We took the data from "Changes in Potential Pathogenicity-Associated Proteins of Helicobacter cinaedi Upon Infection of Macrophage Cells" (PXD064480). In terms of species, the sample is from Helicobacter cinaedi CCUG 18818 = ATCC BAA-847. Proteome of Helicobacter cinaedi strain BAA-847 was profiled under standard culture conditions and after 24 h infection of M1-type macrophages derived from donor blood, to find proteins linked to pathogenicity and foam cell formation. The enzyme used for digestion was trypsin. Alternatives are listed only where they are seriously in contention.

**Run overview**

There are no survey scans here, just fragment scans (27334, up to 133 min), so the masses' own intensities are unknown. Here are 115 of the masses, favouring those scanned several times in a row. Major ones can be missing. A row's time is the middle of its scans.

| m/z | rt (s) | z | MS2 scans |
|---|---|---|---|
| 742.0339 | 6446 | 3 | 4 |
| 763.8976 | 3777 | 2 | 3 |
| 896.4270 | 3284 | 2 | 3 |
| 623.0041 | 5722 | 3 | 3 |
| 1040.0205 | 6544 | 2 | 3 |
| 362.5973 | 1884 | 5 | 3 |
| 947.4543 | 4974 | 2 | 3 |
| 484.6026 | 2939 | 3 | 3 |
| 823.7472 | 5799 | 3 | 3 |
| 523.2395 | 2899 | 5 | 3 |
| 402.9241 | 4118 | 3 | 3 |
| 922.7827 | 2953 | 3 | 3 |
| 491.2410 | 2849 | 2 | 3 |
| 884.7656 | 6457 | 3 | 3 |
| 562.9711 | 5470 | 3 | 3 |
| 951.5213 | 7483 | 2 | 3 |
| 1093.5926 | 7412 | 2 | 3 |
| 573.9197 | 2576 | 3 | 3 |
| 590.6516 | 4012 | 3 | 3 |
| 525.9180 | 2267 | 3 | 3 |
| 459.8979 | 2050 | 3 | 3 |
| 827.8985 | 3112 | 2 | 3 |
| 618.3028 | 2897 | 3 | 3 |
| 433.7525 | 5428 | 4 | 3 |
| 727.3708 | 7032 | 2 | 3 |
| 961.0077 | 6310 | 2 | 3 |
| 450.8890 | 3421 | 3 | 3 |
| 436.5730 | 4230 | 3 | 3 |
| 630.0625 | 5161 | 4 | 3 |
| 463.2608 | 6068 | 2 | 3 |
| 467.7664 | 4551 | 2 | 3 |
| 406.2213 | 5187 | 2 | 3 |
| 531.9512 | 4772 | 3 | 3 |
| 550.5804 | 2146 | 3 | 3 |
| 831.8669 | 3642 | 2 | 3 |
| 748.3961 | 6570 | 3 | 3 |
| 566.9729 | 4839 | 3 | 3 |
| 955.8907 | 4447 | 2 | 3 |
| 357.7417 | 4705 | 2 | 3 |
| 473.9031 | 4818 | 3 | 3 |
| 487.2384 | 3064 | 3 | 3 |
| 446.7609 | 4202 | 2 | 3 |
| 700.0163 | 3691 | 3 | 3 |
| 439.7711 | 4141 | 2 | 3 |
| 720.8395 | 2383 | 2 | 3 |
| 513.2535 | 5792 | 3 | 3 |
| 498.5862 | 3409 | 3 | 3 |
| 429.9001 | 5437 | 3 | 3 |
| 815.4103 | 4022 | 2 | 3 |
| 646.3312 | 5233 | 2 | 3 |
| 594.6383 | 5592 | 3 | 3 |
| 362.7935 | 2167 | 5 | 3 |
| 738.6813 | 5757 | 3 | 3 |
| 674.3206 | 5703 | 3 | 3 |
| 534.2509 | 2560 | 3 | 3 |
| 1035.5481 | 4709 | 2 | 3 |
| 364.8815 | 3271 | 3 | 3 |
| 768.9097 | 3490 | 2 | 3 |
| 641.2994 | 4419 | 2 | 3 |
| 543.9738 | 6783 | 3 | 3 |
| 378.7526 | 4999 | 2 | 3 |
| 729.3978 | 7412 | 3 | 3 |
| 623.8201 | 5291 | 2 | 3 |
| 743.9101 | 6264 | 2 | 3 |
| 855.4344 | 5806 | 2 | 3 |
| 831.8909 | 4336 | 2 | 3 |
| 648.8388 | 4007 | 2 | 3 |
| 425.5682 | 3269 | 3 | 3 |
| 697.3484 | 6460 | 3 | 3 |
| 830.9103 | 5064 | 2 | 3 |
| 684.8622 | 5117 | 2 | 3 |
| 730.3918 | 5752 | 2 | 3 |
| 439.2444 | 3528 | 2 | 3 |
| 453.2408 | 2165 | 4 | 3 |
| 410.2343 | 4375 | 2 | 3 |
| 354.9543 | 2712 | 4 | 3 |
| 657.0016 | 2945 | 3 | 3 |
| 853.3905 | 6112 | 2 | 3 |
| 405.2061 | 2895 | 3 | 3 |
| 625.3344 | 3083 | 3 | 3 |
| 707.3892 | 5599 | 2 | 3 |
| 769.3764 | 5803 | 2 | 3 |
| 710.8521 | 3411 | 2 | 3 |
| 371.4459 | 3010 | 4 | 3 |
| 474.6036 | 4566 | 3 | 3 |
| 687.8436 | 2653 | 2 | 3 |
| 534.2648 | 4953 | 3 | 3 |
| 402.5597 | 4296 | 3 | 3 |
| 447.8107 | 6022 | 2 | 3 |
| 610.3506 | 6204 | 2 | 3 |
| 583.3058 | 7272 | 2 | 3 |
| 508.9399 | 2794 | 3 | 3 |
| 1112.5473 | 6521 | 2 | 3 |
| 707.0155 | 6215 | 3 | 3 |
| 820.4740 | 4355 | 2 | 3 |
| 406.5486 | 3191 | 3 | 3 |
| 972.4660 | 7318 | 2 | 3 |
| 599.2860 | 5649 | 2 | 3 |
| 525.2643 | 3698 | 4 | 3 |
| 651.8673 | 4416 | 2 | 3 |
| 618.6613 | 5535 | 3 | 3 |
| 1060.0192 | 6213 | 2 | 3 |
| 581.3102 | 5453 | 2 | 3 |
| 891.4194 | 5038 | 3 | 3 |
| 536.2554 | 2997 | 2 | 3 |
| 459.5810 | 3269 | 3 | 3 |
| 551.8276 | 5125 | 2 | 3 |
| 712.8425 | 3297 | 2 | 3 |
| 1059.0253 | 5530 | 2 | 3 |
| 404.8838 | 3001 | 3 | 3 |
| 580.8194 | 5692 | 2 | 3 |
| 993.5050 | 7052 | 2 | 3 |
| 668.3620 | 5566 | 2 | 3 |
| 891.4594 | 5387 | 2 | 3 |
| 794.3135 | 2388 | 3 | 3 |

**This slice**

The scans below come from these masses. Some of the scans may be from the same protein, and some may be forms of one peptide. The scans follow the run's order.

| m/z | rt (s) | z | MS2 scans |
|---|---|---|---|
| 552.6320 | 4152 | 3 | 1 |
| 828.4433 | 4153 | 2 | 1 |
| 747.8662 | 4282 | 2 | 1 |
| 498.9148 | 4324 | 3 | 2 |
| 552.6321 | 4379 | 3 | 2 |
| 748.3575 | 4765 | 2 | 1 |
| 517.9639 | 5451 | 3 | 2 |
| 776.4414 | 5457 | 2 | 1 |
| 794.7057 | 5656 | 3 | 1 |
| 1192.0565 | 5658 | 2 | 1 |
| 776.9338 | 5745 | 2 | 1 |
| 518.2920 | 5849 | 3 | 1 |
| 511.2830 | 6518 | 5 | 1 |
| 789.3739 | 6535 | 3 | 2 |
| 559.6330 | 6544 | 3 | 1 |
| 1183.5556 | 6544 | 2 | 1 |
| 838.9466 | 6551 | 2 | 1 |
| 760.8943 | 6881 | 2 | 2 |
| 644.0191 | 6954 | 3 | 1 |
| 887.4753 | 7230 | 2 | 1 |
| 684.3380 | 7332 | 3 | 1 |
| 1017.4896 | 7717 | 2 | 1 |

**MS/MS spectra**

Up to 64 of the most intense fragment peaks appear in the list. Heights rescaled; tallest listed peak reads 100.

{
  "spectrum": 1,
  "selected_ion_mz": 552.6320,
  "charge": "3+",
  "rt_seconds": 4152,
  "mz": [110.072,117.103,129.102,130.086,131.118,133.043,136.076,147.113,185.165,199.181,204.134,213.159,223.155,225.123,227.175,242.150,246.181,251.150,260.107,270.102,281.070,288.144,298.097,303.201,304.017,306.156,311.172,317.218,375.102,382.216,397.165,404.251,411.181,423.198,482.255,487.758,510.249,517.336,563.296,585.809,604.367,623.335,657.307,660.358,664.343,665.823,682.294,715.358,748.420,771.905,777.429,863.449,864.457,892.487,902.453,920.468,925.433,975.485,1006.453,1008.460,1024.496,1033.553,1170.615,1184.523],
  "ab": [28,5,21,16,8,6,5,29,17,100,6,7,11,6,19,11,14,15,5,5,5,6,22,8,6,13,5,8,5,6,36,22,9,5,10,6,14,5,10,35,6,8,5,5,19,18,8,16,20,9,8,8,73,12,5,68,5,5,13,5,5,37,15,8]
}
ID: IIVC(cam)HLGN(deam)GSSISAVK
ID confidence: secure
From: Acetate kinase (ackA, A0AAI8MPH9)
Ion assignments: a2 at 199.18 | y10 at 920.47 | y11 at 1033.55 | internal VC(cam)H at 397.17 | y12++ at 585.81 | y1 at 147.11 | imm(H) at 110.07 | y4 at 404.25 | internal C(cam)H at 298.10 | y1-H2O at 129.10 | y8 at 748.42 | b2 at 227.18 | y13++ at 665.82 | internal IV-CO at 185.17 | y14++ at 715.36 | y1-NH3 at 130.09 | internal HL at 251.15 | y12 at 1170.62 | internal IVC(cam)H at 510.25 | y2 at 246.18 | internal HL-CO at 223.16 | internal C(cam)HL at 411.18 | y15++ at 771.91 | y9 at 863.45 | b5 at 623.34 | y3 at 317.22 | internal IV at 213.16 | imm(C(cam)) at 133.04 | y6 at 604.37 | internal HLGN(deam) at 423.20 | y10-H2O at 902.45 | y13-NH3++ at 657.31 | internal VC(cam) at 260.11 | y5 at 517.34 | internal C(cam)H-CO at 270.10

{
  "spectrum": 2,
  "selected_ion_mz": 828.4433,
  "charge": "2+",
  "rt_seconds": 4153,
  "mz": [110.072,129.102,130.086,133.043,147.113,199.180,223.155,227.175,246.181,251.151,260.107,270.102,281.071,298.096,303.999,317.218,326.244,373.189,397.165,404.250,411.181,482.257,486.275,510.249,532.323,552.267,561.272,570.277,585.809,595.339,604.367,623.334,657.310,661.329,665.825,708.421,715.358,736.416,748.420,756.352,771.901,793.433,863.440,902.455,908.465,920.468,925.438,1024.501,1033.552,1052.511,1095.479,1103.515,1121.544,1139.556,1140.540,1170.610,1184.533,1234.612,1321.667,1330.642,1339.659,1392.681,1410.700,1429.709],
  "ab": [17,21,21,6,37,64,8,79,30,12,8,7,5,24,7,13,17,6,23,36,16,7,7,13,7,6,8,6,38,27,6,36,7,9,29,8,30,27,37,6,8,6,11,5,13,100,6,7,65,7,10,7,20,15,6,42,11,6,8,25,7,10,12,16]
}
The same neutral mass as scan 1, in a different charge state and at about the same time. Shared peaks include scan 1's y9, y10, y11, y12, y12++, y13++, y14++ and y15++.
ID: IIVC(cam)HLGN(deam)GSSISAVK
ID confidence: secure
From: Acetate kinase (ackA, A0AAI8MPH9)
Ion assignments: y10 at 920.47 | b2 at 227.18 | y11 at 1033.55 | a2 at 199.18 | y12 at 1170.61 | y12++ at 585.81 | y8 at 748.42 | y1 at 147.11 | b5 at 623.33 | y4 at 404.25 | y14++ at 715.36 | y2 at 246.18 | y13++ at 665.83 | a5 at 595.34 | b6 at 736.42 | y13 at 1330.64 | internal C(cam)H at 298.10 | internal VC(cam)H at 397.17 | y1-H2O at 129.10 | y1-NH3 at 130.09 | b11-H2O at 1121.54 | imm(H) at 110.07 | b3 at 326.24 | internal C(cam)HL at 411.18 | y14 at 1429.71 | b11 at 1139.56 | y3 at 317.22 | b8 at 908.47 | internal IVC(cam)H at 510.25 | b14 at 1410.70 | internal HL at 251.15 | y9 at 863.44 | b14-H2O at 1392.68 | b13-H2O++ at 661.33 | y15++ at 771.90 | b13-H2O at 1321.67 | internal HL-CO at 223.16 | a6 at 708.42 | b11-H2O++ at 561.27 | internal VC(cam) at 260.11 | internal C(cam)H-CO at 270.10 | b13 at 1339.66 | b4 at 486.28 | y13-NH3++ at 657.31 | b10 at 1052.51 | y6 at 604.37 | imm(C(cam)) at 133.04 | b7 at 793.43 | internal IVC(cam) at 373.19 | b11++ at 570.28 | y10-H2O at 902.46

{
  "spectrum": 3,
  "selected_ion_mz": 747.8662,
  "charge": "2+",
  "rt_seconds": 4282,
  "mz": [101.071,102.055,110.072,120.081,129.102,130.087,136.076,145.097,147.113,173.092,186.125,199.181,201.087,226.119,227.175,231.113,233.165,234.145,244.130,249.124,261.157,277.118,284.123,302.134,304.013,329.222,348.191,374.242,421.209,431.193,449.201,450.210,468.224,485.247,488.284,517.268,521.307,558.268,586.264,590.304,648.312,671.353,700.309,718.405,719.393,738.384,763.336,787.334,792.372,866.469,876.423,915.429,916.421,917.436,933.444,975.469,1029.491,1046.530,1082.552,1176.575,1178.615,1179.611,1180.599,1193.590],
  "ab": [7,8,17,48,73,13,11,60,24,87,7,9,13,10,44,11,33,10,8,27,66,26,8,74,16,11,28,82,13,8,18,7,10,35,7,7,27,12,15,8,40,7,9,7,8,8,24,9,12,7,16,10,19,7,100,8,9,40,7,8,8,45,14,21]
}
ID: TAEFLGLDYHNSK
ID confidence: secure
From: Acetate kinase (ackA, A0AAI8MPH9)
Ion assignments: y8 at 933.44 | b2 at 173.09 | b3 at 302.13 | y1-H2O at 129.10 | a2 at 145.10 | imm(F) at 120.08 | y5 at 648.31 | y9 at 1046.53 | y4 at 485.25 | y3 at 348.19 | internal EF-CO at 249.12 | internal EF at 277.12 | y1 at 147.11 | y6 at 763.34 | y10 at 1193.59 | y8-NH3 at 916.42 | b4 at 449.20 | imm(H) at 110.07 | y7 at 876.42 | a4 at 421.21 | internal AE at 201.09 | y1-NH3 at 130.09 | imm(Y) at 136.08 | y4-NH3 at 468.22 | y2 at 234.15 | y8-H2O at 915.43 | y9-NH3 at 1029.49 | b3-H2O at 284.12 | imm(E) at 102.06 | y10-NH3 at 1176.58 | b4-H2O at 431.19

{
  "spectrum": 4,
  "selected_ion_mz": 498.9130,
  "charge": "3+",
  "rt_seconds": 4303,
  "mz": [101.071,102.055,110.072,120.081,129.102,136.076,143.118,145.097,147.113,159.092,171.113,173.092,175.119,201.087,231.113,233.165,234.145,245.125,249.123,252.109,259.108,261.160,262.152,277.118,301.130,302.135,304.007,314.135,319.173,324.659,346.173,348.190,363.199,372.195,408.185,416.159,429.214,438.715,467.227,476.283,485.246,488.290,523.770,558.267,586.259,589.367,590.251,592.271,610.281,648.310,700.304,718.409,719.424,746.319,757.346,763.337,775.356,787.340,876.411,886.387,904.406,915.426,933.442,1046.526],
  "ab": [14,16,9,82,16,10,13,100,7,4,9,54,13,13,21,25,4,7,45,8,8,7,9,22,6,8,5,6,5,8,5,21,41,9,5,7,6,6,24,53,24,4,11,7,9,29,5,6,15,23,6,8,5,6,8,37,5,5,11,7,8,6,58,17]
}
The same neutral mass as scan 3, at another charge and at about the same time. The peaks in common include scan 3's y1, y2, y3, y4, y5, y6, y8 and y9.
ID: TAEFLGLDYHNSK
ID confidence: secure
From: Acetate kinase (ackA, A0AAI8MPH9)
Ion assignments: a2 at 145.10 | imm(F) at 120.08 | y8 at 933.44 | b2 at 173.09 | internal EF-CO at 249.12 | y6 at 763.34 | internal FL-CO at 233.17 | y8++ at 467.23 | y4 at 485.25 | y5 at 648.31 | internal EF at 277.12 | y3 at 348.19 | y9 at 1046.53 | y1-H2O at 129.10 | imm(E) at 102.06 | internal AE at 201.09 | internal LG-CO at 143.12 | y9++ at 523.77 | imm(Y) at 136.08 | imm(H) at 110.07 | internal LG at 171.11 | b3 at 302.14 | internal HN at 252.11 | y5++ at 324.66 | internal EF-H2O at 259.11 | y1 at 147.11 | internal FL at 261.16 | internal DYH at 416.16 | y7++ at 438.72 | y8-H2O at 915.43 | internal YH at 301.13 | y2 at 234.15
Probably mixed in: EGKPSEFEILTSR, charge 3, m/z 498.26; its peaks: y1 at 175.12 | y2 at 262.15 | y3 at 363.20 | y4 at 476.28 | y5 at 589.37 | y6 at 718.41 | b8 at 904.41

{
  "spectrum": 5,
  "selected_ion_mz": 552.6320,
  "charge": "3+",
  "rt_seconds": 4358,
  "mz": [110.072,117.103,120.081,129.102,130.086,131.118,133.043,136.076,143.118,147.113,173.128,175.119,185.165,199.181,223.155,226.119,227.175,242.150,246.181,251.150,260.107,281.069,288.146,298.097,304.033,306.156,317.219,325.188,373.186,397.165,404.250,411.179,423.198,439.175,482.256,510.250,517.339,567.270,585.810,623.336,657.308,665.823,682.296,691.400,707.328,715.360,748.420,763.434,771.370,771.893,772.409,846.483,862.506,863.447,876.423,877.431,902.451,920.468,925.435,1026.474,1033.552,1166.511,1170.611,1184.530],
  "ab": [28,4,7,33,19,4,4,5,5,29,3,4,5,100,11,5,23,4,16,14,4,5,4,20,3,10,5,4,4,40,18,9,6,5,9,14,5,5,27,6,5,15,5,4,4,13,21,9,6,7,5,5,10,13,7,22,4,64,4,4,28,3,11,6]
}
Same precursor as scan 1, but 3 min later. The peaks in common include scan 1's y9, y10, y11, y12, y12++, y13++, y14++ and y15++.
ID: IIVC(cam)HLGN(deam)GSSISAVK
ID confidence: secure
From: Acetate kinase (ackA, A0AAI8MPH9)
Ion assignments: a2 at 199.18 | y10 at 920.47 | internal VC(cam)H at 397.17 | y1-H2O at 129.10 | y1 at 147.11 | imm(H) at 110.07 | y11 at 1033.55 | y12++ at 585.81 | b2 at 227.18 | y8 at 748.42 | internal C(cam)H at 298.10 | y1-NH3 at 130.09 | y4 at 404.25 | y2 at 246.18 | y13++ at 665.82 | internal HL at 251.15 | internal IVC(cam)H at 510.25 | y9 at 863.45 | y14++ at 715.36 | internal HL-CO at 223.16 | y12 at 1170.61 | internal C(cam)HL at 411.18 | y15++ at 771.89 | b5 at 623.34 | internal HLGN(deam) at 423.20 | y3 at 317.22 | y5 at 517.34 | y13-NH3++ at 657.31 | internal VC(cam) at 260.11 | imm(C(cam)) at 133.04 | y10-H2O at 902.45 | y7 at 691.40

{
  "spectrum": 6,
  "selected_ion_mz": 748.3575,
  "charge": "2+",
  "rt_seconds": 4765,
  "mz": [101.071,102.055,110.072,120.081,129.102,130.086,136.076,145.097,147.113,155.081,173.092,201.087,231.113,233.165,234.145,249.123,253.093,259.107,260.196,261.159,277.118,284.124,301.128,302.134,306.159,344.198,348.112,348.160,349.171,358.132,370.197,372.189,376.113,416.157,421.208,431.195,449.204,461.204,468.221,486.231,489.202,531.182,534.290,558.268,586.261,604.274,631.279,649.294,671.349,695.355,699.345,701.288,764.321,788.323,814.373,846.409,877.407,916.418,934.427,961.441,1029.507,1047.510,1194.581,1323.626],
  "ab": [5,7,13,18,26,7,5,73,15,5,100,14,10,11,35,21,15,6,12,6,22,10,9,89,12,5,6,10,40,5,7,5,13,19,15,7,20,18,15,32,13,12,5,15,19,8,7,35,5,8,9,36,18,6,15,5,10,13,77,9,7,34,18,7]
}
Against scan 3, this peptide measures about 0.98 Da heavier. Recurring here: scan 3's b2, b3, b4, y1 and y2. Moved by the same mass: scan 3's y3 to 349.17, y4 to 486.23, y5 to 649.29, y6 to 764.32, y7 to 877.41.
ID: TAEFLGLDYHN(deam)SK
ID confidence: secure
From: Acetate kinase (ackA, A0AAI8MPH9)
Ion assignments: b2 at 173.09 | b3 at 302.13 | y8 at 934.43 | a2 at 145.10 | y3 at 349.17 | y2 at 234.15 | y5 at 649.29 | y9 at 1047.51 | y4 at 486.23 | y1-H2O at 129.10 | internal EF at 277.12 | internal EF-CO at 249.12 | b4 at 449.20 | internal DYH at 416.16 | y6 at 764.32 | imm(F) at 120.08 | y10 at 1194.58 | y1 at 147.11 | internal HN(deam) at 253.09 | y4-H2O at 468.22 | a4 at 421.21 | internal AE at 201.09 | imm(H) at 110.07 | y8-H2O at 916.42 | internal DYHN(deam) at 531.18 | internal FL-CO at 233.17 | y7 at 877.41 | b3-H2O at 284.12 | internal YH at 301.13 | y5-H2O at 631.28 | y1-NH3 at 130.09 | imm(E) at 102.06 | y9-H2O at 1029.51 | b4-H2O at 431.20 | y11 at 1323.63 | internal FL at 261.16 | internal EF-H2O at 259.11 | imm(Y) at 136.08 | b2-H2O at 155.08

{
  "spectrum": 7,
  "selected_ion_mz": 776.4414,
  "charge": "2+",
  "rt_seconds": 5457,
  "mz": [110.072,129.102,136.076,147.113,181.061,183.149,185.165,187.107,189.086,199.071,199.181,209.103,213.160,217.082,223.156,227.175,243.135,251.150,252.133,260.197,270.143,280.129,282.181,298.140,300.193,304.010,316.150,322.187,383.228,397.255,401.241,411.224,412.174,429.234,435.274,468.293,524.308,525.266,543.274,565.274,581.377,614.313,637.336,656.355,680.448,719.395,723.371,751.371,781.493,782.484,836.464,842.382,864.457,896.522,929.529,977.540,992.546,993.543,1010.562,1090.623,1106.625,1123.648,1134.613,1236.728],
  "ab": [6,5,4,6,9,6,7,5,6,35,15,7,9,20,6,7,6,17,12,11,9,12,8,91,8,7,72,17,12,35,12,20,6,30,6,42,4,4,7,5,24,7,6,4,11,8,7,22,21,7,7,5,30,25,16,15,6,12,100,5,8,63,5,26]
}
ID: ESVLINDTVIAHIK
ID confidence: secure
From: Acetate kinase (ackA, A0AAI8MPH9)
Ion assignments: y9 at 1010.56 | b3-H2O at 298.14 | b3 at 316.15 | y10 at 1123.65 | y4 at 468.29 | y3 at 397.26 | b2-H2O at 199.07 | b4 at 429.23 | y11 at 1236.73 | y8 at 896.52 | y5 at 581.38 | y7 at 781.49 | b2 at 217.08 | b4-H2O at 411.22 | internal IAH at 322.19 | internal HI at 251.15 | internal LI-CO at 199.18 | a4 at 401.24 | y9-NH3 at 993.54 | y6 at 680.45 | y2 at 260.20 | internal VL at 213.16 | internal SVL at 300.19 | internal SVL-H2O at 282.18 | y10-NH3 at 1106.63 | internal VL-CO at 185.17 | internal AH at 209.10 | internal LI at 227.18 | y9-H2O at 992.55 | y1 at 147.11 | a2 at 189.09 | imm(H) at 110.07 | internal HI-CO at 223.16 | internal IAHI at 435.27 | y1-H2O at 129.10 | internal SV at 187.11 | b6 at 656.36 | b5-H2O at 524.31

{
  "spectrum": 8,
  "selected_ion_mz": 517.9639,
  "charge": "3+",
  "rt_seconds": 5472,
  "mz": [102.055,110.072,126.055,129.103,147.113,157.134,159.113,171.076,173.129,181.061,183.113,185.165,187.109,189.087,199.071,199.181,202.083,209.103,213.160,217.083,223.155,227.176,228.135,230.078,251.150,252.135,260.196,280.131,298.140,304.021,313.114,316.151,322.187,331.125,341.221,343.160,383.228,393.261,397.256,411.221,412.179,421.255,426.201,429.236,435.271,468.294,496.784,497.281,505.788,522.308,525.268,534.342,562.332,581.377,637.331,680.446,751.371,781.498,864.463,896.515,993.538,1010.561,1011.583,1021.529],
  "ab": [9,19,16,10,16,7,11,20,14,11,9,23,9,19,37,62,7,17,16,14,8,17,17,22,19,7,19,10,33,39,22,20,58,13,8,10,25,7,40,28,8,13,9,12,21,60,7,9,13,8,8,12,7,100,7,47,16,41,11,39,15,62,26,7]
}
The same neutral mass as scan 7, in a different charge state and at about the same time. Recurring here: scan 7's y2, y3, y4, y5, y6, y7, y8 and y9.
ID: ESVLINDTVIAHIK
ID confidence: secure
From: Acetate kinase (ackA, A0AAI8MPH9)
Ion assignments: y5 at 581.38 | internal LI-CO at 199.18 | y9 at 1010.56 | y4 at 468.29 | internal IAH at 322.19 | y6 at 680.45 | y7 at 781.50 | y3 at 397.26 | y8 at 896.52 | b2-H2O at 199.07 | b3-H2O at 298.14 | b4-H2O at 411.22 | internal VL-CO at 185.17 | internal ND at 230.08 | internal NDT-H2O at 313.11 | internal IAHI at 435.27 | b3 at 316.15 | y2 at 260.20 | internal HI at 251.15 | imm(H) at 110.07 | a2 at 189.09 | internal LI at 227.18 | internal AH at 209.10 | internal IN at 228.14 | y1 at 147.11 | internal VL at 213.16 | y9-NH3 at 993.54 | b2 at 217.08 | y9++ at 505.79 | internal VIAH at 421.26 | internal NDT at 331.13 | b4 at 429.24 | internal SV-CO at 159.11 | internal IND at 343.16 | y1-H2O at 129.10 | internal SV at 187.11 | a1 at 102.06 | y9-NH3++ at 497.28 | internal HI-CO at 223.16 | internal LIN at 341.22 | internal ND-CO at 202.08 | y10++ at 562.33 | y9-H2O++ at 496.78

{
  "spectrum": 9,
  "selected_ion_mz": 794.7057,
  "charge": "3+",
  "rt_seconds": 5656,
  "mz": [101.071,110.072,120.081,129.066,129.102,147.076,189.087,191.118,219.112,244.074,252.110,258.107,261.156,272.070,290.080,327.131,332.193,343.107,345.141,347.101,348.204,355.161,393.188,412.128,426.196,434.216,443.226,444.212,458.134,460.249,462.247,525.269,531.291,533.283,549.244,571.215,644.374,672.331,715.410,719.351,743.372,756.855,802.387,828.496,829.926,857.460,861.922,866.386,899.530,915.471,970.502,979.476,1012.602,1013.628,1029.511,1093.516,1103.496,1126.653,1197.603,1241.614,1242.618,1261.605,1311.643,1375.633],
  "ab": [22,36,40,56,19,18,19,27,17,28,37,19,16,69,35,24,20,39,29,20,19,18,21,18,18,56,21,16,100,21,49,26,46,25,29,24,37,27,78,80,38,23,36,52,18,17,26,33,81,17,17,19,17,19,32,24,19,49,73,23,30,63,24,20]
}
ID: EC(cam)ADLAPLHNPANLM(ox)GIDVC(cam)R
ID confidence: secure
From: Acetate kinase (ackA, A0AAI8MPH9)
Ion assignments: b4-H2O at 458.13 | y6 at 719.35 | y11-CH4SO at 1197.60 | b2-H2O at 272.07 | y11 at 1261.61 | y3 at 434.22 | internal PLHN at 462.25 | b3-H2O at 343.11 | y7-CH4SO at 802.39 | imm(H) at 110.07 | b2 at 290.08 | y7 at 866.39 | y9-CH4SO at 1029.51 | y4 at 549.24 | y15++ at 861.92 | y9 at 1093.52 | y12-CH4SO at 1311.64 | b5-H2O at 571.22 | y13++ at 756.86 | y12 at 1375.63 | internal C(cam)AD at 347.10 | internal PLH at 348.20 | b10-H2O at 1103.50 | y8 at 979.48 | y15-CH4SO++ at 829.93 | y8-CH4SO at 915.47

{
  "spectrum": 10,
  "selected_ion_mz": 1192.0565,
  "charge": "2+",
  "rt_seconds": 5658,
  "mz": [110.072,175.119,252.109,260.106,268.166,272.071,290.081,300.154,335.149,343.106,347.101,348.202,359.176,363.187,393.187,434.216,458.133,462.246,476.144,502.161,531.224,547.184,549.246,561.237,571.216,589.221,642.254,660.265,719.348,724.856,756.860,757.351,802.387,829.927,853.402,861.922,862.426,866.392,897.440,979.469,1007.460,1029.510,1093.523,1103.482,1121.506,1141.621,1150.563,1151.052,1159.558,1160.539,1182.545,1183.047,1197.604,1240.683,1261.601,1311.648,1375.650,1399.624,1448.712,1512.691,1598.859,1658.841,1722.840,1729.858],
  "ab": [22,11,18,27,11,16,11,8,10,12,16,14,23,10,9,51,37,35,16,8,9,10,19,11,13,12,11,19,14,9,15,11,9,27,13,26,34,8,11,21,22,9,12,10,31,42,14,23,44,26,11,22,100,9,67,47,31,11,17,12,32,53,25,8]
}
ID: EC(cam)ADLAPLHNPANLM(ox)GIDVC(cam)R selected as M+1
ID confidence: secure
From: Acetate kinase (ackA, A0AAI8MPH9)
Ion assignments: y11-CH4SO at 1197.60 | y11 at 1261.60 | y15-CH4SO at 1658.84 | y3 at 434.22 | y12-CH4SO at 1311.65 | parent-CH4SO++ at 1159.56 | b4-H2O at 458.13 | internal PLHN at 462.25 | y15++ 13C at 862.43 | y12 at 1375.65 | b10 at 1121.51 | y15-CH4SO++ at 829.93 | internal VC(cam) at 260.11 | y15++ at 861.92 | y15 at 1722.84 | parent-NH3++ at 1183.05 | imm(H) at 110.07 | b9 at 1007.46 | y8 at 979.47 | b6 at 660.27 | y4 at 549.25 | internal HN at 252.11 | y13-CH4SO at 1448.71 | b4 at 476.14 | b2-H2O at 272.07 | internal C(cam)AD at 347.10 | y13++ at 756.86 | y6 at 719.35 | internal PLH at 348.20 | y15-NH3++ at 853.40 | b5-H2O at 571.22 | y9 at 1093.52 | y13 at 1512.69 | b5 at 589.22 | b3-H2O at 343.11 | parent-H2O++ at 1182.55 | y1 at 175.12 | y16++ at 897.44 | a5 at 561.24 | b2 at 290.08 | b6-H2O at 642.25 | b10-H2O at 1103.48 | y2 at 335.15 | y13-CH4SO++ at 724.86 | y9-CH4SO at 1029.51 | y7-CH4SO at 802.39 | y7 at 866.39 | internal ADL at 300.15

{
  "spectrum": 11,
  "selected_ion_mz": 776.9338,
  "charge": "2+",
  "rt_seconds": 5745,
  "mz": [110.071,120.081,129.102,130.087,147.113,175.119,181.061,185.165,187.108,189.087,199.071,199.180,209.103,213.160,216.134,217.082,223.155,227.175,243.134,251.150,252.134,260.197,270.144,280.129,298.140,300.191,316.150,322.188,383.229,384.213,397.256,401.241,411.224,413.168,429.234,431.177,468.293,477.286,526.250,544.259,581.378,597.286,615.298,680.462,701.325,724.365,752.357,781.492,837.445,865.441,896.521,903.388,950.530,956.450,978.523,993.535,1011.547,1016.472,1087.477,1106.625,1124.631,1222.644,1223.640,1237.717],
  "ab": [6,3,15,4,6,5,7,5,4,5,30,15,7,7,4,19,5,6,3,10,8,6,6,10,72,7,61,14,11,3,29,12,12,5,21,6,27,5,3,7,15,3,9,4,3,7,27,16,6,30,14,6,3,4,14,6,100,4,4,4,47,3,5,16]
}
Against scan 8, the neutral mass is about 0.98 Da heavier. Shared peaks include that scan's b4, y1, y2, y3, y4, y5, y7 and y8. Shifted by that mass: that scan's y9 to 1011.55.
ID: ESVLIN(deam)DTVIAHIK
ID confidence: secure
From: Acetate kinase (ackA, A0AAI8MPH9)
Ion assignments: y9 at 1011.55 | b3-H2O at 298.14 | b3 at 316.15 | y10 at 1124.63 | b2-H2O at 199.07 | y3 at 397.26 | y4 at 468.29 | b4 at 429.23 | b2 at 217.08 | y7 at 781.49 | y11 at 1237.72 | internal LI-CO at 199.18 | y5 at 581.38 | y1-H2O at 129.10 | internal IAH at 322.19 | y8 at 896.52 | b4-H2O at 411.22 | a4 at 401.24 | internal HI at 251.15 | internal VL at 213.16 | internal AH at 209.10 | internal SVL at 300.19 | y2 at 260.20 | y9-H2O at 993.54 | internal LI at 227.18 | y1 at 147.11 | imm(H) at 110.07 | internal N(deam)DTV at 431.18 | internal VL-CO at 185.17 | a2 at 189.09 | internal HI-CO at 223.16 | internal SV at 187.11 | y1-NH3 at 130.09 | y10-H2O at 1106.63

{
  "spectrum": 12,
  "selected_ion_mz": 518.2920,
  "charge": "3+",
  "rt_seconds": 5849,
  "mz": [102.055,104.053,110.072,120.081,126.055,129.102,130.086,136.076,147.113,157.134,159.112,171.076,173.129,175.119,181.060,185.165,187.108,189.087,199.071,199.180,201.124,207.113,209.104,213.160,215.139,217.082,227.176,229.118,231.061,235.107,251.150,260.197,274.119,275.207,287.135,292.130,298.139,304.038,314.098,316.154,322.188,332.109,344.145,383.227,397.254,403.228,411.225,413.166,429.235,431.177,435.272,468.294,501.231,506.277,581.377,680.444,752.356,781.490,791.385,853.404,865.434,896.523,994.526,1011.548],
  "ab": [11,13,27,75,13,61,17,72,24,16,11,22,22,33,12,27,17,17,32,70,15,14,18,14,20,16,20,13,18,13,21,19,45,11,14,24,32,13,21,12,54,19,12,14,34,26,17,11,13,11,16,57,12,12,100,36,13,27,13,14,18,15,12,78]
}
Same neutral mass as scan 11, at another charge, but 2 min later. The peaks in common include scan 11's y1, y2, y3, y4, y5, y7, y8 and y9.
ID: ESVLIN(deam)DTVIAHIK
ID confidence: secure
From: Acetate kinase (ackA, A0AAI8MPH9)
Ion assignments: y5 at 581.38 | y9 at 1011.55 | y1-H2O at 129.10 | y4 at 468.29 | internal IAH at 322.19 | y6 at 680.44 | y3 at 397.25 | b2-H2O at 199.07 | b3-H2O at 298.14 | imm(H) at 110.07 | y7 at 781.49 | y1 at 147.11 | internal N(deam)DT-H2O at 314.10 | y2 at 260.20 | internal N(deam)DT at 332.11 | b4-H2O at 411.23 | a2 at 189.09 | y1-NH3 at 130.09 | internal IAHI at 435.27 | b2 at 217.08 | y8 at 896.52 | b4 at 429.24 | y9++ at 506.28 | y9-NH3 at 994.53 | b3 at 316.15 | internal IN(deam)D at 344.15 | a1 at 102.06 | internal N(deam)DTV at 431.18

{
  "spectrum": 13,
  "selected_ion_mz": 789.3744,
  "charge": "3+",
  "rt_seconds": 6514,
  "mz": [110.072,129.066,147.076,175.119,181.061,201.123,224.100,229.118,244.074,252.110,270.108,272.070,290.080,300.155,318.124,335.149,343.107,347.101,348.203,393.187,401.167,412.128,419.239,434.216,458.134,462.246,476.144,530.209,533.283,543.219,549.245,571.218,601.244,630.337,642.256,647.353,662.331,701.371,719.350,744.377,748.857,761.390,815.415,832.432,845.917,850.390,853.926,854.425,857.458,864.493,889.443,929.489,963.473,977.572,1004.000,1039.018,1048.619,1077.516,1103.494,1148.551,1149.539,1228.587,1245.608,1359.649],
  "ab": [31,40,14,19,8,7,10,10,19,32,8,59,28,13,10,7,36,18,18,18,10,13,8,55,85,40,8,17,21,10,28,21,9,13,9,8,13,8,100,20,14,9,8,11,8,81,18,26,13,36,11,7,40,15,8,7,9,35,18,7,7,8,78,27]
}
Against scan 9, the neutral mass is about 15.99 Da lighter. Recurring here: scan 9's b2, y3, y4 and y6. Shifted by that mass: scan 9's y7 to 850.39, y8 to 963.47, y9 to 1077.52, y11 to 1245.61, y12 to 1359.65.
ID: EC(cam)ADLAPLHNPANLMGIDVC(cam)R
ID confidence: secure
From: Acetate kinase (ackA, A0AAI8MPH9)
Ion assignments: y6 at 719.35 | b4-H2O at 458.13 | y7 at 850.39 | y11 at 1245.61 | b2-H2O at 272.07 | y3 at 434.22 | internal PLHN at 462.25 | y8 at 963.47 | b3-H2O at 343.11 | y9 at 1077.52 | internal HN at 252.11 | imm(H) at 110.07 | b2 at 290.08 | y4 at 549.25 | y12 at 1359.65 | y15++ 13C at 854.43 | b5-H2O at 571.22 | y1 at 175.12 | internal PLH at 348.20 | b10-H2O at 1103.49 | y15++ at 853.93 | internal C(cam)AD at 347.10 | y13++ at 748.86 | internal PLHNPA at 630.34 | y5 at 662.33 | internal ADL at 300.16 | y16++ at 889.44 | internal DL at 229.12 | y2-NH3 at 318.12 | b6-H2O at 642.26 | y11-NH3 at 1228.59 | internal APLH at 419.24 | b4 at 476.14 | y2 at 335.15 | y10 at 1148.55 | y19++ at 1039.02 | internal DL-CO at 201.12

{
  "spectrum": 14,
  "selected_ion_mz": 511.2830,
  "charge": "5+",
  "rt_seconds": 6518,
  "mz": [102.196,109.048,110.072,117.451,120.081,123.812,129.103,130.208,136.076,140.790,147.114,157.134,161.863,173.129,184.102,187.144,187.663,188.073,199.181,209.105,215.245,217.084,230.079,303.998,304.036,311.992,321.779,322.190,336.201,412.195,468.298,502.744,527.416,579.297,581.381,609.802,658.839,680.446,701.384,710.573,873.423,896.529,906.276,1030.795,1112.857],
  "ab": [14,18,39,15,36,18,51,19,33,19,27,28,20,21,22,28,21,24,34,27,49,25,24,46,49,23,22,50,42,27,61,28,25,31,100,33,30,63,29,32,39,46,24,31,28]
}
Relative to scan 8, this peptide measures about 1000.51 Da heavier. Shared peaks include that scan's y1, y4, y5, y6 and y8.
ID: VVHGGEFFKESVLINDTVIAHIK
ID confidence: probable
From: Acetate kinase (ackA, A0AAI8MPH9)
Ion assignments: y5 at 581.38 | y6 at 680.45 | y4 at 468.30 | y1-H2O at 129.10 | internal IAH at 322.19 | y8 at 896.53 | b3 at 336.20 | imm(H) at 110.07 | b8 at 873.42 | imm(F) at 120.08 | b6 at 579.30 | b12++ at 658.84 | y1 at 147.11

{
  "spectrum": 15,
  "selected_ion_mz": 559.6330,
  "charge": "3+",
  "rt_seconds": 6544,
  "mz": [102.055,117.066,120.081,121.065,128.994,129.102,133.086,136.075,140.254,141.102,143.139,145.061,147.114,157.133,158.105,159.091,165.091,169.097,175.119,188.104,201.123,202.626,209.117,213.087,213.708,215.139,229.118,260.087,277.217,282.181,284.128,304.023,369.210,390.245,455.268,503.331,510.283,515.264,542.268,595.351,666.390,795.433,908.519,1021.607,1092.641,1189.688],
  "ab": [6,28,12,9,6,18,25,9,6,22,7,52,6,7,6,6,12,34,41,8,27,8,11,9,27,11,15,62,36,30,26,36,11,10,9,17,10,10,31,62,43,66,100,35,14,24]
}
ID: SGDLDPAILEYISKR
ID confidence: secure
From: Acetate kinase (ackA, A0AAI8MPH9)
Ion assignments: y7 at 908.52 | y6 at 795.43 | y10++ at 595.35 | b3 at 260.09 | b2 at 145.06 | y5 at 666.39 | y1 at 175.12 | y8 at 1021.61 | internal PA at 169.10 | internal PAI at 282.18 | a2 at 117.07 | internal IS at 201.12 | y10 at 1189.69 | internal PA-CO at 141.10 | y4 at 503.33 | internal DL at 229.12 | y9 at 1092.64 | y3 at 390.25 | imm(Y) at 136.08 | internal DP at 213.09 | imm(E) at 102.06

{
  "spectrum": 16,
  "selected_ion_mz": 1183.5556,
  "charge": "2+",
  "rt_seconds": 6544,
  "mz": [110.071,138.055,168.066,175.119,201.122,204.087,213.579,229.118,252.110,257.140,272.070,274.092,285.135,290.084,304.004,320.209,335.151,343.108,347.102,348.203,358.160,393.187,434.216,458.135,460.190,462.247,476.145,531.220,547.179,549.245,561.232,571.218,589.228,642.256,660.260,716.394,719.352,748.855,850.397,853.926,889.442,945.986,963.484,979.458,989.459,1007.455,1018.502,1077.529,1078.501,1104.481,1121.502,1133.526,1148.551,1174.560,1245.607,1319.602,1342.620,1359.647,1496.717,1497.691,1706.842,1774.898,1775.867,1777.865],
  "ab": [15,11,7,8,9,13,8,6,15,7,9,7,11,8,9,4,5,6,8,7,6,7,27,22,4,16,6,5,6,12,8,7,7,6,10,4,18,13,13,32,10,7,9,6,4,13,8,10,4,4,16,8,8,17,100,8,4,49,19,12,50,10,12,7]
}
Same neutral mass as scan 13, in a different charge state and at about the same time. Recurring here: that scan's y8, y9, y10, y11, y12, y13++, y15++ and y16++.
ID: EC(cam)ADLAPLHNPANLMGIDVC(cam)R
ID confidence: secure
From: Acetate kinase (ackA, A0AAI8MPH9)
Ion assignments: y11 at 1245.61 | y15 at 1706.84 | y12 at 1359.65 | y15++ at 853.93 | y3 at 434.22 | b4-H2O at 458.14 | y13 at 1496.72 | y6 at 719.35 | parent-H2O++ at 1174.56 | internal PLHN at 462.25 | b10 at 1121.50 | imm(H) at 110.07 | internal HN at 252.11 | b9 at 1007.46 | y7 at 850.40 | y13++ at 748.86 | y4 at 549.25 | y16++ at 889.44 | b6 at 660.26 | y9 at 1077.53 | y8 at 963.48 | internal DL-CO at 201.12 | b2-H2O at 272.07 | internal C(cam)AD at 347.10 | y10 at 1148.55 | b2 at 290.08 | y1 at 175.12 | a5 at 561.23 | internal PLH at 348.20 | b5 at 589.23 | y16 at 1777.87 | y17++ at 945.99 | b5-H2O at 571.22 | internal DL at 229.12 | b4 at 476.15 | b3-H2O at 343.11 | b6-H2O at 642.26 | y2 at 335.15 | b10-NH3 at 1104.48 | b9-H2O at 989.46 | y12-NH3 at 1342.62

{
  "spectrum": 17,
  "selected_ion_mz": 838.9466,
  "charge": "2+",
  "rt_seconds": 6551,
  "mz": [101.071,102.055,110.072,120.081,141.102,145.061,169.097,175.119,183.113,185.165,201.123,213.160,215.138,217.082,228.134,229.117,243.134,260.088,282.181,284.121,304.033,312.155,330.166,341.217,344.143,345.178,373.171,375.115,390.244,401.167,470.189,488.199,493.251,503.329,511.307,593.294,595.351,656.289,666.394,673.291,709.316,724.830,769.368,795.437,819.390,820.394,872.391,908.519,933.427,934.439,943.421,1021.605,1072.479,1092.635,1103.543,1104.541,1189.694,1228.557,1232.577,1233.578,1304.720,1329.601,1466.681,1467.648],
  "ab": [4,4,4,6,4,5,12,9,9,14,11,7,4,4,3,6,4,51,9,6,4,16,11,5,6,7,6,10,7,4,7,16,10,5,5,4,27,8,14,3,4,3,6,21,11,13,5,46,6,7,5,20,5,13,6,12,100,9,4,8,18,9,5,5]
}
The same neutral mass as scan 15, in a different charge state and at about the same time. Recurring here: scan 15's y4, y5, y6, y7, y8, y9, y10 and y10++.
ID: SGDLDPAILEYISKR
ID confidence: secure
From: Acetate kinase (ackA, A0AAI8MPH9)
Ion assignments: y10 at 1189.69 | b3 at 260.09 | y7 at 908.52 | y10++ at 595.35 | y6 at 795.44 | y8 at 1021.61 | y11 at 1304.72 | b5 at 488.20 | y5 at 666.39 | y9 at 1092.64 | internal PA at 169.10 | internal PAI at 282.18 | y1 at 175.12 | b7 at 656.29 | b5-H2O at 470.19 | a4 at 345.18 | y3 at 390.24 | internal DL at 229.12 | b4 at 373.17 | b8 at 769.37 | internal DLD at 344.14 | y4 at 503.33 | b2 at 145.06 | y8++ at 511.31 | internal LE-CO at 215.14 | internal PA-CO at 141.10 | imm(E) at 102.06 | internal LE at 243.13 | internal GDLD at 401.17
Probably mixed in: LSEIEGLNPESMLDK, charge 2, m/z 837.92; its peaks: b2 at 201.12 | b3 at 330.17 | y5 at 593.29 | y7 at 819.39 | y10 at 1103.54 | y11 at 1232.58

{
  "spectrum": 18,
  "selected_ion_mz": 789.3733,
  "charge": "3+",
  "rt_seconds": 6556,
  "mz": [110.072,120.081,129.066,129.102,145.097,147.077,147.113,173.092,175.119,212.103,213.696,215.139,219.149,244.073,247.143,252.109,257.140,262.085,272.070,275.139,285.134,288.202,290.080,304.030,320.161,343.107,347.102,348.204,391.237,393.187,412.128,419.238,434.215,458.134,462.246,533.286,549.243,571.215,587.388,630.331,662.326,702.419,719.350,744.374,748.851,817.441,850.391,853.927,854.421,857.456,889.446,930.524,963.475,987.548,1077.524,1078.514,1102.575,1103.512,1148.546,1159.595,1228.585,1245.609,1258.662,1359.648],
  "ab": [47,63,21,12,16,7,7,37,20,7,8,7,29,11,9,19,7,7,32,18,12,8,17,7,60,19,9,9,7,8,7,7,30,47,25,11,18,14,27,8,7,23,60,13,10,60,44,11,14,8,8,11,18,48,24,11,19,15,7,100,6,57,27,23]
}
The same neutral mass as scan 16, in a different charge state and at about the same time. The peaks in common include scan 16's y8, y9, y10, y11, y12, y13++, y15++ and y16++.
ID: EC(cam)ADLAPLHNPANLMGIDVC(cam)R
ID confidence: secure
From: Acetate kinase (ackA, A0AAI8MPH9)
Ion assignments: y6 at 719.35 | y11 at 1245.61 | imm(H) at 110.07 | b4-H2O at 458.13 | y7 at 850.39 | b2-H2O at 272.07 | y3 at 434.22 | internal PLHN at 462.25 | y9 at 1077.52 | y12 at 1359.65 | y1 at 175.12 | b3-H2O at 343.11 | y4 at 549.24 | y8 at 963.48 | b2 at 290.08 | b5-H2O at 571.22 | y15++ 13C at 854.42 | y15++ at 853.93 | y13++ at 748.85 | internal C(cam)AD at 347.10 | internal PLH at 348.20 | internal PLHNPA at 630.33 | y16++ at 889.45 | a2 at 262.09 | internal APLH at 419.24 | y5 at 662.33 | y10 at 1148.55 | y11-NH3 at 1228.59

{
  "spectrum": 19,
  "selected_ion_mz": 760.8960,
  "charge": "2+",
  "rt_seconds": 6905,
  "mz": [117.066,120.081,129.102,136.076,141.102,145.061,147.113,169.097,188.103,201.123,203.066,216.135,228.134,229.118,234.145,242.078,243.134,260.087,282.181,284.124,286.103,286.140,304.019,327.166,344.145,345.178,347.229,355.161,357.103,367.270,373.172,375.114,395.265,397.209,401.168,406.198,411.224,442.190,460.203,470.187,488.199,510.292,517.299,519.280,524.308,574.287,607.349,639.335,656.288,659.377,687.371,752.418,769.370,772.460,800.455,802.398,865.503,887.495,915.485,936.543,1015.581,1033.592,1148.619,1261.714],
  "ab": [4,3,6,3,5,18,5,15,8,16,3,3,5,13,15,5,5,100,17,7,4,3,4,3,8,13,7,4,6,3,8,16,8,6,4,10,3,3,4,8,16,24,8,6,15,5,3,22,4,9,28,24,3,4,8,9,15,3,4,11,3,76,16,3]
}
Relative to scan 15, the neutral mass is about 156.10 Da lighter. The peaks in common include that scan's b2 and b3. Moved by the same mass: that scan's y3 to 234.15 (y2 here), y4 to 347.23 (y3 here), y5 to 510.29 (y4 here), y6 to 639.34 (y5 here), y7 to 752.42 (y6 here).
ID: SGDLDPAILEYISK
ID confidence: secure
From: Acetate kinase (ackA, A0AAI8MPH9)
Ion assignments: b3 at 260.09 | y9 at 1033.59 | internal PAILEY at 687.37 | y4 at 510.29 | y6 at 752.42 | y5 at 639.34 | b2 at 145.06 | internal PAI at 282.18 | b5 at 488.20 | y10 at 1148.62 | internal IS at 201.12 | y2 at 234.15 | internal PAILE at 524.31 | internal PA at 169.10 | y7 at 865.50 | internal DL at 229.12 | a4 at 345.18 | y8 at 936.54 | internal LEY at 406.20 | b4 at 373.17 | b5-H2O at 470.19 | internal DLD at 344.15 | y9++ at 517.30 | internal PAIL at 395.27 | y3 at 347.23 | internal DPA at 284.12 | internal ILEY at 519.28 | y1-H2O at 129.10 | internal LDPA at 397.21 | internal PA-CO at 141.10 | b3-H2O at 242.08 | internal LE at 243.13 | y1 at 147.11 | a2 at 117.07 | a5 at 460.20 | internal GDLD at 401.17 | b7 at 656.29 | b4-H2O at 355.16 | b8 at 769.37 | y9-H2O at 1015.58 | y11 at 1261.71 | internal GDL at 286.14 | y2-H2O at 216.14 | imm(Y) at 136.08

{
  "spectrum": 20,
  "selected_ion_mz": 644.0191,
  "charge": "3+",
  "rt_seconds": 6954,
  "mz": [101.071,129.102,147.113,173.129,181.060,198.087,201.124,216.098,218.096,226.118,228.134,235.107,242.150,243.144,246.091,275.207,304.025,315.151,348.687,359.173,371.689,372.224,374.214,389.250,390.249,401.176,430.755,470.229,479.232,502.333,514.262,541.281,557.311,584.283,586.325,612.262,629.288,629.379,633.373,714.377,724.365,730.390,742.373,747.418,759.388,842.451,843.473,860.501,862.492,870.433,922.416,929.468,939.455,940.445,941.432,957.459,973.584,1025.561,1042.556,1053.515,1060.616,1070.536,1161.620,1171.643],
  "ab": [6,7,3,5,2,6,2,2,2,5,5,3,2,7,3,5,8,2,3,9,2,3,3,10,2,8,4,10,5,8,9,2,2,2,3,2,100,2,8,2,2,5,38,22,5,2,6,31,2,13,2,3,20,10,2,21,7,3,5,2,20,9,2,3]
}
ID: REDLDIQSILNMLNKK
ID confidence: secure
From: Acetate kinase (ackA, A0AAI8MPH9)
Ion assignments: b5 at 629.29 | b6 at 742.37 | y7 at 860.50 | y6 at 747.42 | b8 at 957.46 | b8-H2O at 939.46 | y9 at 1060.62 | b7 at 870.43 | y3 at 389.25 | b8-NH3 at 940.45 | b8-H2O++ at 470.23 | internal LNM at 359.17 | b4 at 514.26 | b9 at 1070.54 | y4 at 502.33 | y5 at 633.37 | b3 at 401.18 | y8 at 973.58 | y1-H2O at 129.10 | internal NK at 243.14 | internal QS-H2O at 198.09 | y7-NH3 at 843.47 | imm(Q) at 101.07 | b8++ at 479.23 | y6-NH3 at 730.39 | internal LN at 228.13 | a9 at 1042.56 | y2 at 275.21 | internal SI-CO at 173.13 | y7++ at 430.76 | a8 at 929.47 | y3-NH3 at 372.22 | y10-NH3 at 1171.64 | y1 at 147.11 | internal NM at 246.09 | y6++ at 374.21 | y10-NH3++ at 586.33 | a6 at 714.38 | b6++ at 371.69 | internal SI at 201.12 | b5-NH3 at 612.26 | internal QS at 216.10 | b9-NH3 at 1053.52 | internal IQ at 242.15 | internal NM-CO at 218.10 | b6-H2O at 724.37 | b5++ at 315.15

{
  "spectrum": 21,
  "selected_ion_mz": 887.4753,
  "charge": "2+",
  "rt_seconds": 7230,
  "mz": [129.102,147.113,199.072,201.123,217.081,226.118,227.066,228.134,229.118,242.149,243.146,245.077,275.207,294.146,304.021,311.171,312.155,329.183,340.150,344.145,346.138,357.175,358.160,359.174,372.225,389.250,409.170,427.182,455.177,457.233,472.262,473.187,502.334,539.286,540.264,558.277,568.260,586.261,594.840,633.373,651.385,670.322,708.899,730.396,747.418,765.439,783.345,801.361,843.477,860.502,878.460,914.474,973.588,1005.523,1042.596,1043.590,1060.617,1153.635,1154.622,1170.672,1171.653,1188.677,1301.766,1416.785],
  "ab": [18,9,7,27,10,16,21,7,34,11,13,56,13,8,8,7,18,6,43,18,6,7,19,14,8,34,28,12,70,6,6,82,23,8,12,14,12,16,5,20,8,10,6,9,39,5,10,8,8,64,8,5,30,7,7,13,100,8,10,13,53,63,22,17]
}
Relative to scan 20, the neutral mass is about 156.10 Da lighter. Shared peaks include scan 20's y2, y3, y4, y5, y6, y7, y8 and y9. Moved by the same mass: that scan's b3 to 245.08 (b2 here), b4 to 358.16 (b3 here), b5 to 473.19 (b4 here), b8 to 801.36 (b7 here).
ID: EDLDIQSILNMLNKK
ID confidence: secure
From: Acetate kinase (ackA, A0AAI8MPH9)
Ion assignments: y9 at 1060.62 | b4 at 473.19 | b4-H2O at 455.18 | y7 at 860.50 | y10 at 1188.68 | b2 at 245.08 | y10-NH3 at 1171.65 | b3-H2O at 340.15 | y6 at 747.42 | internal DL at 229.12 | y3 at 389.25 | y8 at 973.59 | internal SI at 201.12 | y4 at 502.33 | y11 at 1301.77 | b2-H2O at 227.07 | y5 at 633.37 | b3 at 358.16 | y1-H2O at 129.10 | internal DLD at 344.15 | y12 at 1416.79 | internal LNM at 359.17 | internal NK at 243.15 | y9-NH3 at 1043.59 | y10-H2O at 1170.67 | y2 at 275.21 | b5-H2O at 568.26 | internal IQ at 242.15 | a2 at 217.08 | b7-H2O at 783.35 | y6-NH3 at 730.40 | y1 at 147.11 | y7-NH3 at 843.48 | y11++ at 651.39 | b7 at 801.36 | y3-NH3 at 372.23 | parent-H2O++ at 878.46 | internal LN at 228.13 | internal DIQ at 357.18 | internal IQS-H2O at 311.17 | y12++ at 708.90 | internal IQS at 329.18 | internal ILNM at 472.26 | y13++ at 765.44 | y10++ at 594.84

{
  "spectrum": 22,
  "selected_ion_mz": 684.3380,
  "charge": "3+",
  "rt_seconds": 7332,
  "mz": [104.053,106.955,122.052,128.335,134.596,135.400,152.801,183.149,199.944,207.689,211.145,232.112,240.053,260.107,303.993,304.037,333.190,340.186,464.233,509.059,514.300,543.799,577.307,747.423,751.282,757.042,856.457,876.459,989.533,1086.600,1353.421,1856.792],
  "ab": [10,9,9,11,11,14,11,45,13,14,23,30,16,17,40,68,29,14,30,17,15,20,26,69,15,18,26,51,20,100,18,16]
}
ID: C(cam)VDTSMGLTPLEGLIMGTR
ID confidence: secure
From: Acetate kinase (ackA, A0AAI8MPH9)
Ion assignments: y10 at 1086.60 | y7 at 747.42 | y8 at 876.46 | internal PL-CO at 183.15 | a2 at 232.11 | y4 at 464.23 | y3 at 333.19 | y5 at 577.31 | internal PL at 211.15 | y9 at 989.53 | y10++ at 543.80 | b2 at 260.11 | b7 at 751.28 | internal PLE at 340.19 | imm(M) at 104.05

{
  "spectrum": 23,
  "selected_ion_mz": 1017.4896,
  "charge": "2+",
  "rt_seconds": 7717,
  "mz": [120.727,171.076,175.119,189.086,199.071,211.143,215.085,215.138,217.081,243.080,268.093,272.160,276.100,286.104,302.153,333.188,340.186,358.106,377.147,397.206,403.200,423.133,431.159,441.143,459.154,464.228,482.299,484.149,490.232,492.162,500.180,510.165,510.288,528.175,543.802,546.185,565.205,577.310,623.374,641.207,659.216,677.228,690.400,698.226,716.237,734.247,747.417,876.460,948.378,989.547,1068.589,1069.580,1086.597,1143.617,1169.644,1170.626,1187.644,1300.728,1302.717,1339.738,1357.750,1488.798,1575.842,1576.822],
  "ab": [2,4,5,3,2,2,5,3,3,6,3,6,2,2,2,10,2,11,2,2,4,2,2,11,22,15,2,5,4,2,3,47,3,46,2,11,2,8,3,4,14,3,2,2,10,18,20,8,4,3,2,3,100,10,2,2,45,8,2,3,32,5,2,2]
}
Relative to scan 22, this peptide measures about 17.03 Da lighter. The peaks in common include scan 22's y3, y4, y5, y7, y8, y9, y10 and y10++. Moved by the same mass: scan 22's b2 to 243.08, b7 to 734.25.
ID: C(pyrocam)VDTSMGLTPLEGLIMGTR
ID confidence: favoured
From: Acetate kinase (ackA, A0AAI8MPH9), if the peptide is right
Ion assignments: y10 at 1086.60 | b5-H2O at 528.18 | y11 at 1187.64 | y13 at 1357.75 | b4 at 459.15 | y7 at 747.42 | b7 at 734.25 | y4 at 464.23 | b6-H2O at 659.22 | b3 at 358.11 | b5 at 546.19 | b4-H2O at 441.14 | y3 at 333.19 | b7-H2O at 716.24 | y5 at 577.31 | y12 at 1300.73 | y8 at 876.46 | internal GLT at 272.16 | b2 at 243.08 | y1 at 175.12 | a2 at 215.09 | y14 at 1488.80 | internal TS-H2O at 171.08 | b9 at 948.38 | internal MGLT at 403.20 | b6 at 677.23 | internal PLEGL at 510.29 | y10-NH3 at 1069.58 | y13-H2O at 1339.74 | y9 at 989.55 | internal TS at 189.09 | internal PLEGLI at 623.37 | internal LT at 215.14 | internal DT at 217.08 | internal PLE at 340.19 | internal SMG at 276.10 | y10-H2O at 1068.59 | a4 at 431.16 | internal DT-H2O at 199.07 | y10++ at 543.80 | y11-H2O at 1169.64 | internal PLEG at 397.21 | y6 at 690.40 | y11-NH3 at 1170.63 | internal TSMG at 377.15 | internal MGL at 302.15 | internal PL at 211.14

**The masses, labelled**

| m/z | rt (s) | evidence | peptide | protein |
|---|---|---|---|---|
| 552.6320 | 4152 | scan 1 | IIVC(cam)HLGN(deam)GSSISAVK | ackA |
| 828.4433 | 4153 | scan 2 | IIVC(cam)HLGN(deam)GSSISAVK | ackA |
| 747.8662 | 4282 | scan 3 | TAEFLGLDYHNSK | ackA |
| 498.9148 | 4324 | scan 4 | TAEFLGLDYHNSK | ackA |
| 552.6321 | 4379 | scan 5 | IIVC(cam)HLGN(deam)GSSISAVK | ackA |
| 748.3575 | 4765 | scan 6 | TAEFLGLDYHN(deam)SK | ackA |
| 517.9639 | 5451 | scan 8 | ESVLINDTVIAHIK | ackA |
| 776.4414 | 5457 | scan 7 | ESVLINDTVIAHIK | ackA |
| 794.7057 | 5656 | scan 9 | EC(cam)ADLAPLHNPANLM(ox)GIDVC(cam)R | ackA |
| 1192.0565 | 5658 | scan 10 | EC(cam)ADLAPLHNPANLM(ox)GIDVC(cam)R selected as M+1 | ackA |
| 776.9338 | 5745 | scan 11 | ESVLIN(deam)DTVIAHIK | ackA |
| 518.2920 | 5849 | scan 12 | ESVLIN(deam)DTVIAHIK | ackA |
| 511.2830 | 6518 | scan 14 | VVHGGEFFKESVLINDTVIAHIK | ackA |
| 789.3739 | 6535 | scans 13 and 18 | EC(cam)ADLAPLHNPANLMGIDVC(cam)R | ackA |
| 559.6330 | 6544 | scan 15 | SGDLDPAILEYISKR | ackA |
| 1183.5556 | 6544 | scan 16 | EC(cam)ADLAPLHNPANLMGIDVC(cam)R | ackA |
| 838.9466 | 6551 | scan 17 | SGDLDPAILEYISKR | ackA |
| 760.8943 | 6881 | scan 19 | SGDLDPAILEYISK | ackA |
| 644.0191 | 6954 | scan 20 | REDLDIQSILNMLNKK | ackA |
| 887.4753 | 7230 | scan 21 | EDLDIQSILNMLNKK | ackA |
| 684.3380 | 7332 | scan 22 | C(cam)VDTSMGLTPLEGLIMGTR | ackA |
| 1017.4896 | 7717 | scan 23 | C(pyrocam)VDTSMGLTPLEGLIMGTR (uncertain) | ackA, if the peptide is right |

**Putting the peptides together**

- Scans 1, 2, 3, 4, 5, 6, 7, 8, 9, 10, 11, 12, 13, 14, 15, 16, 17, 18, 19, 20, 21 and 22: 10 peptides of Acetate kinase (ackA, A0AAI8MPH9). These scans cover residues 92-135, 191-219 and 223-271 of its 401 residues. Scan 23 may belong here too.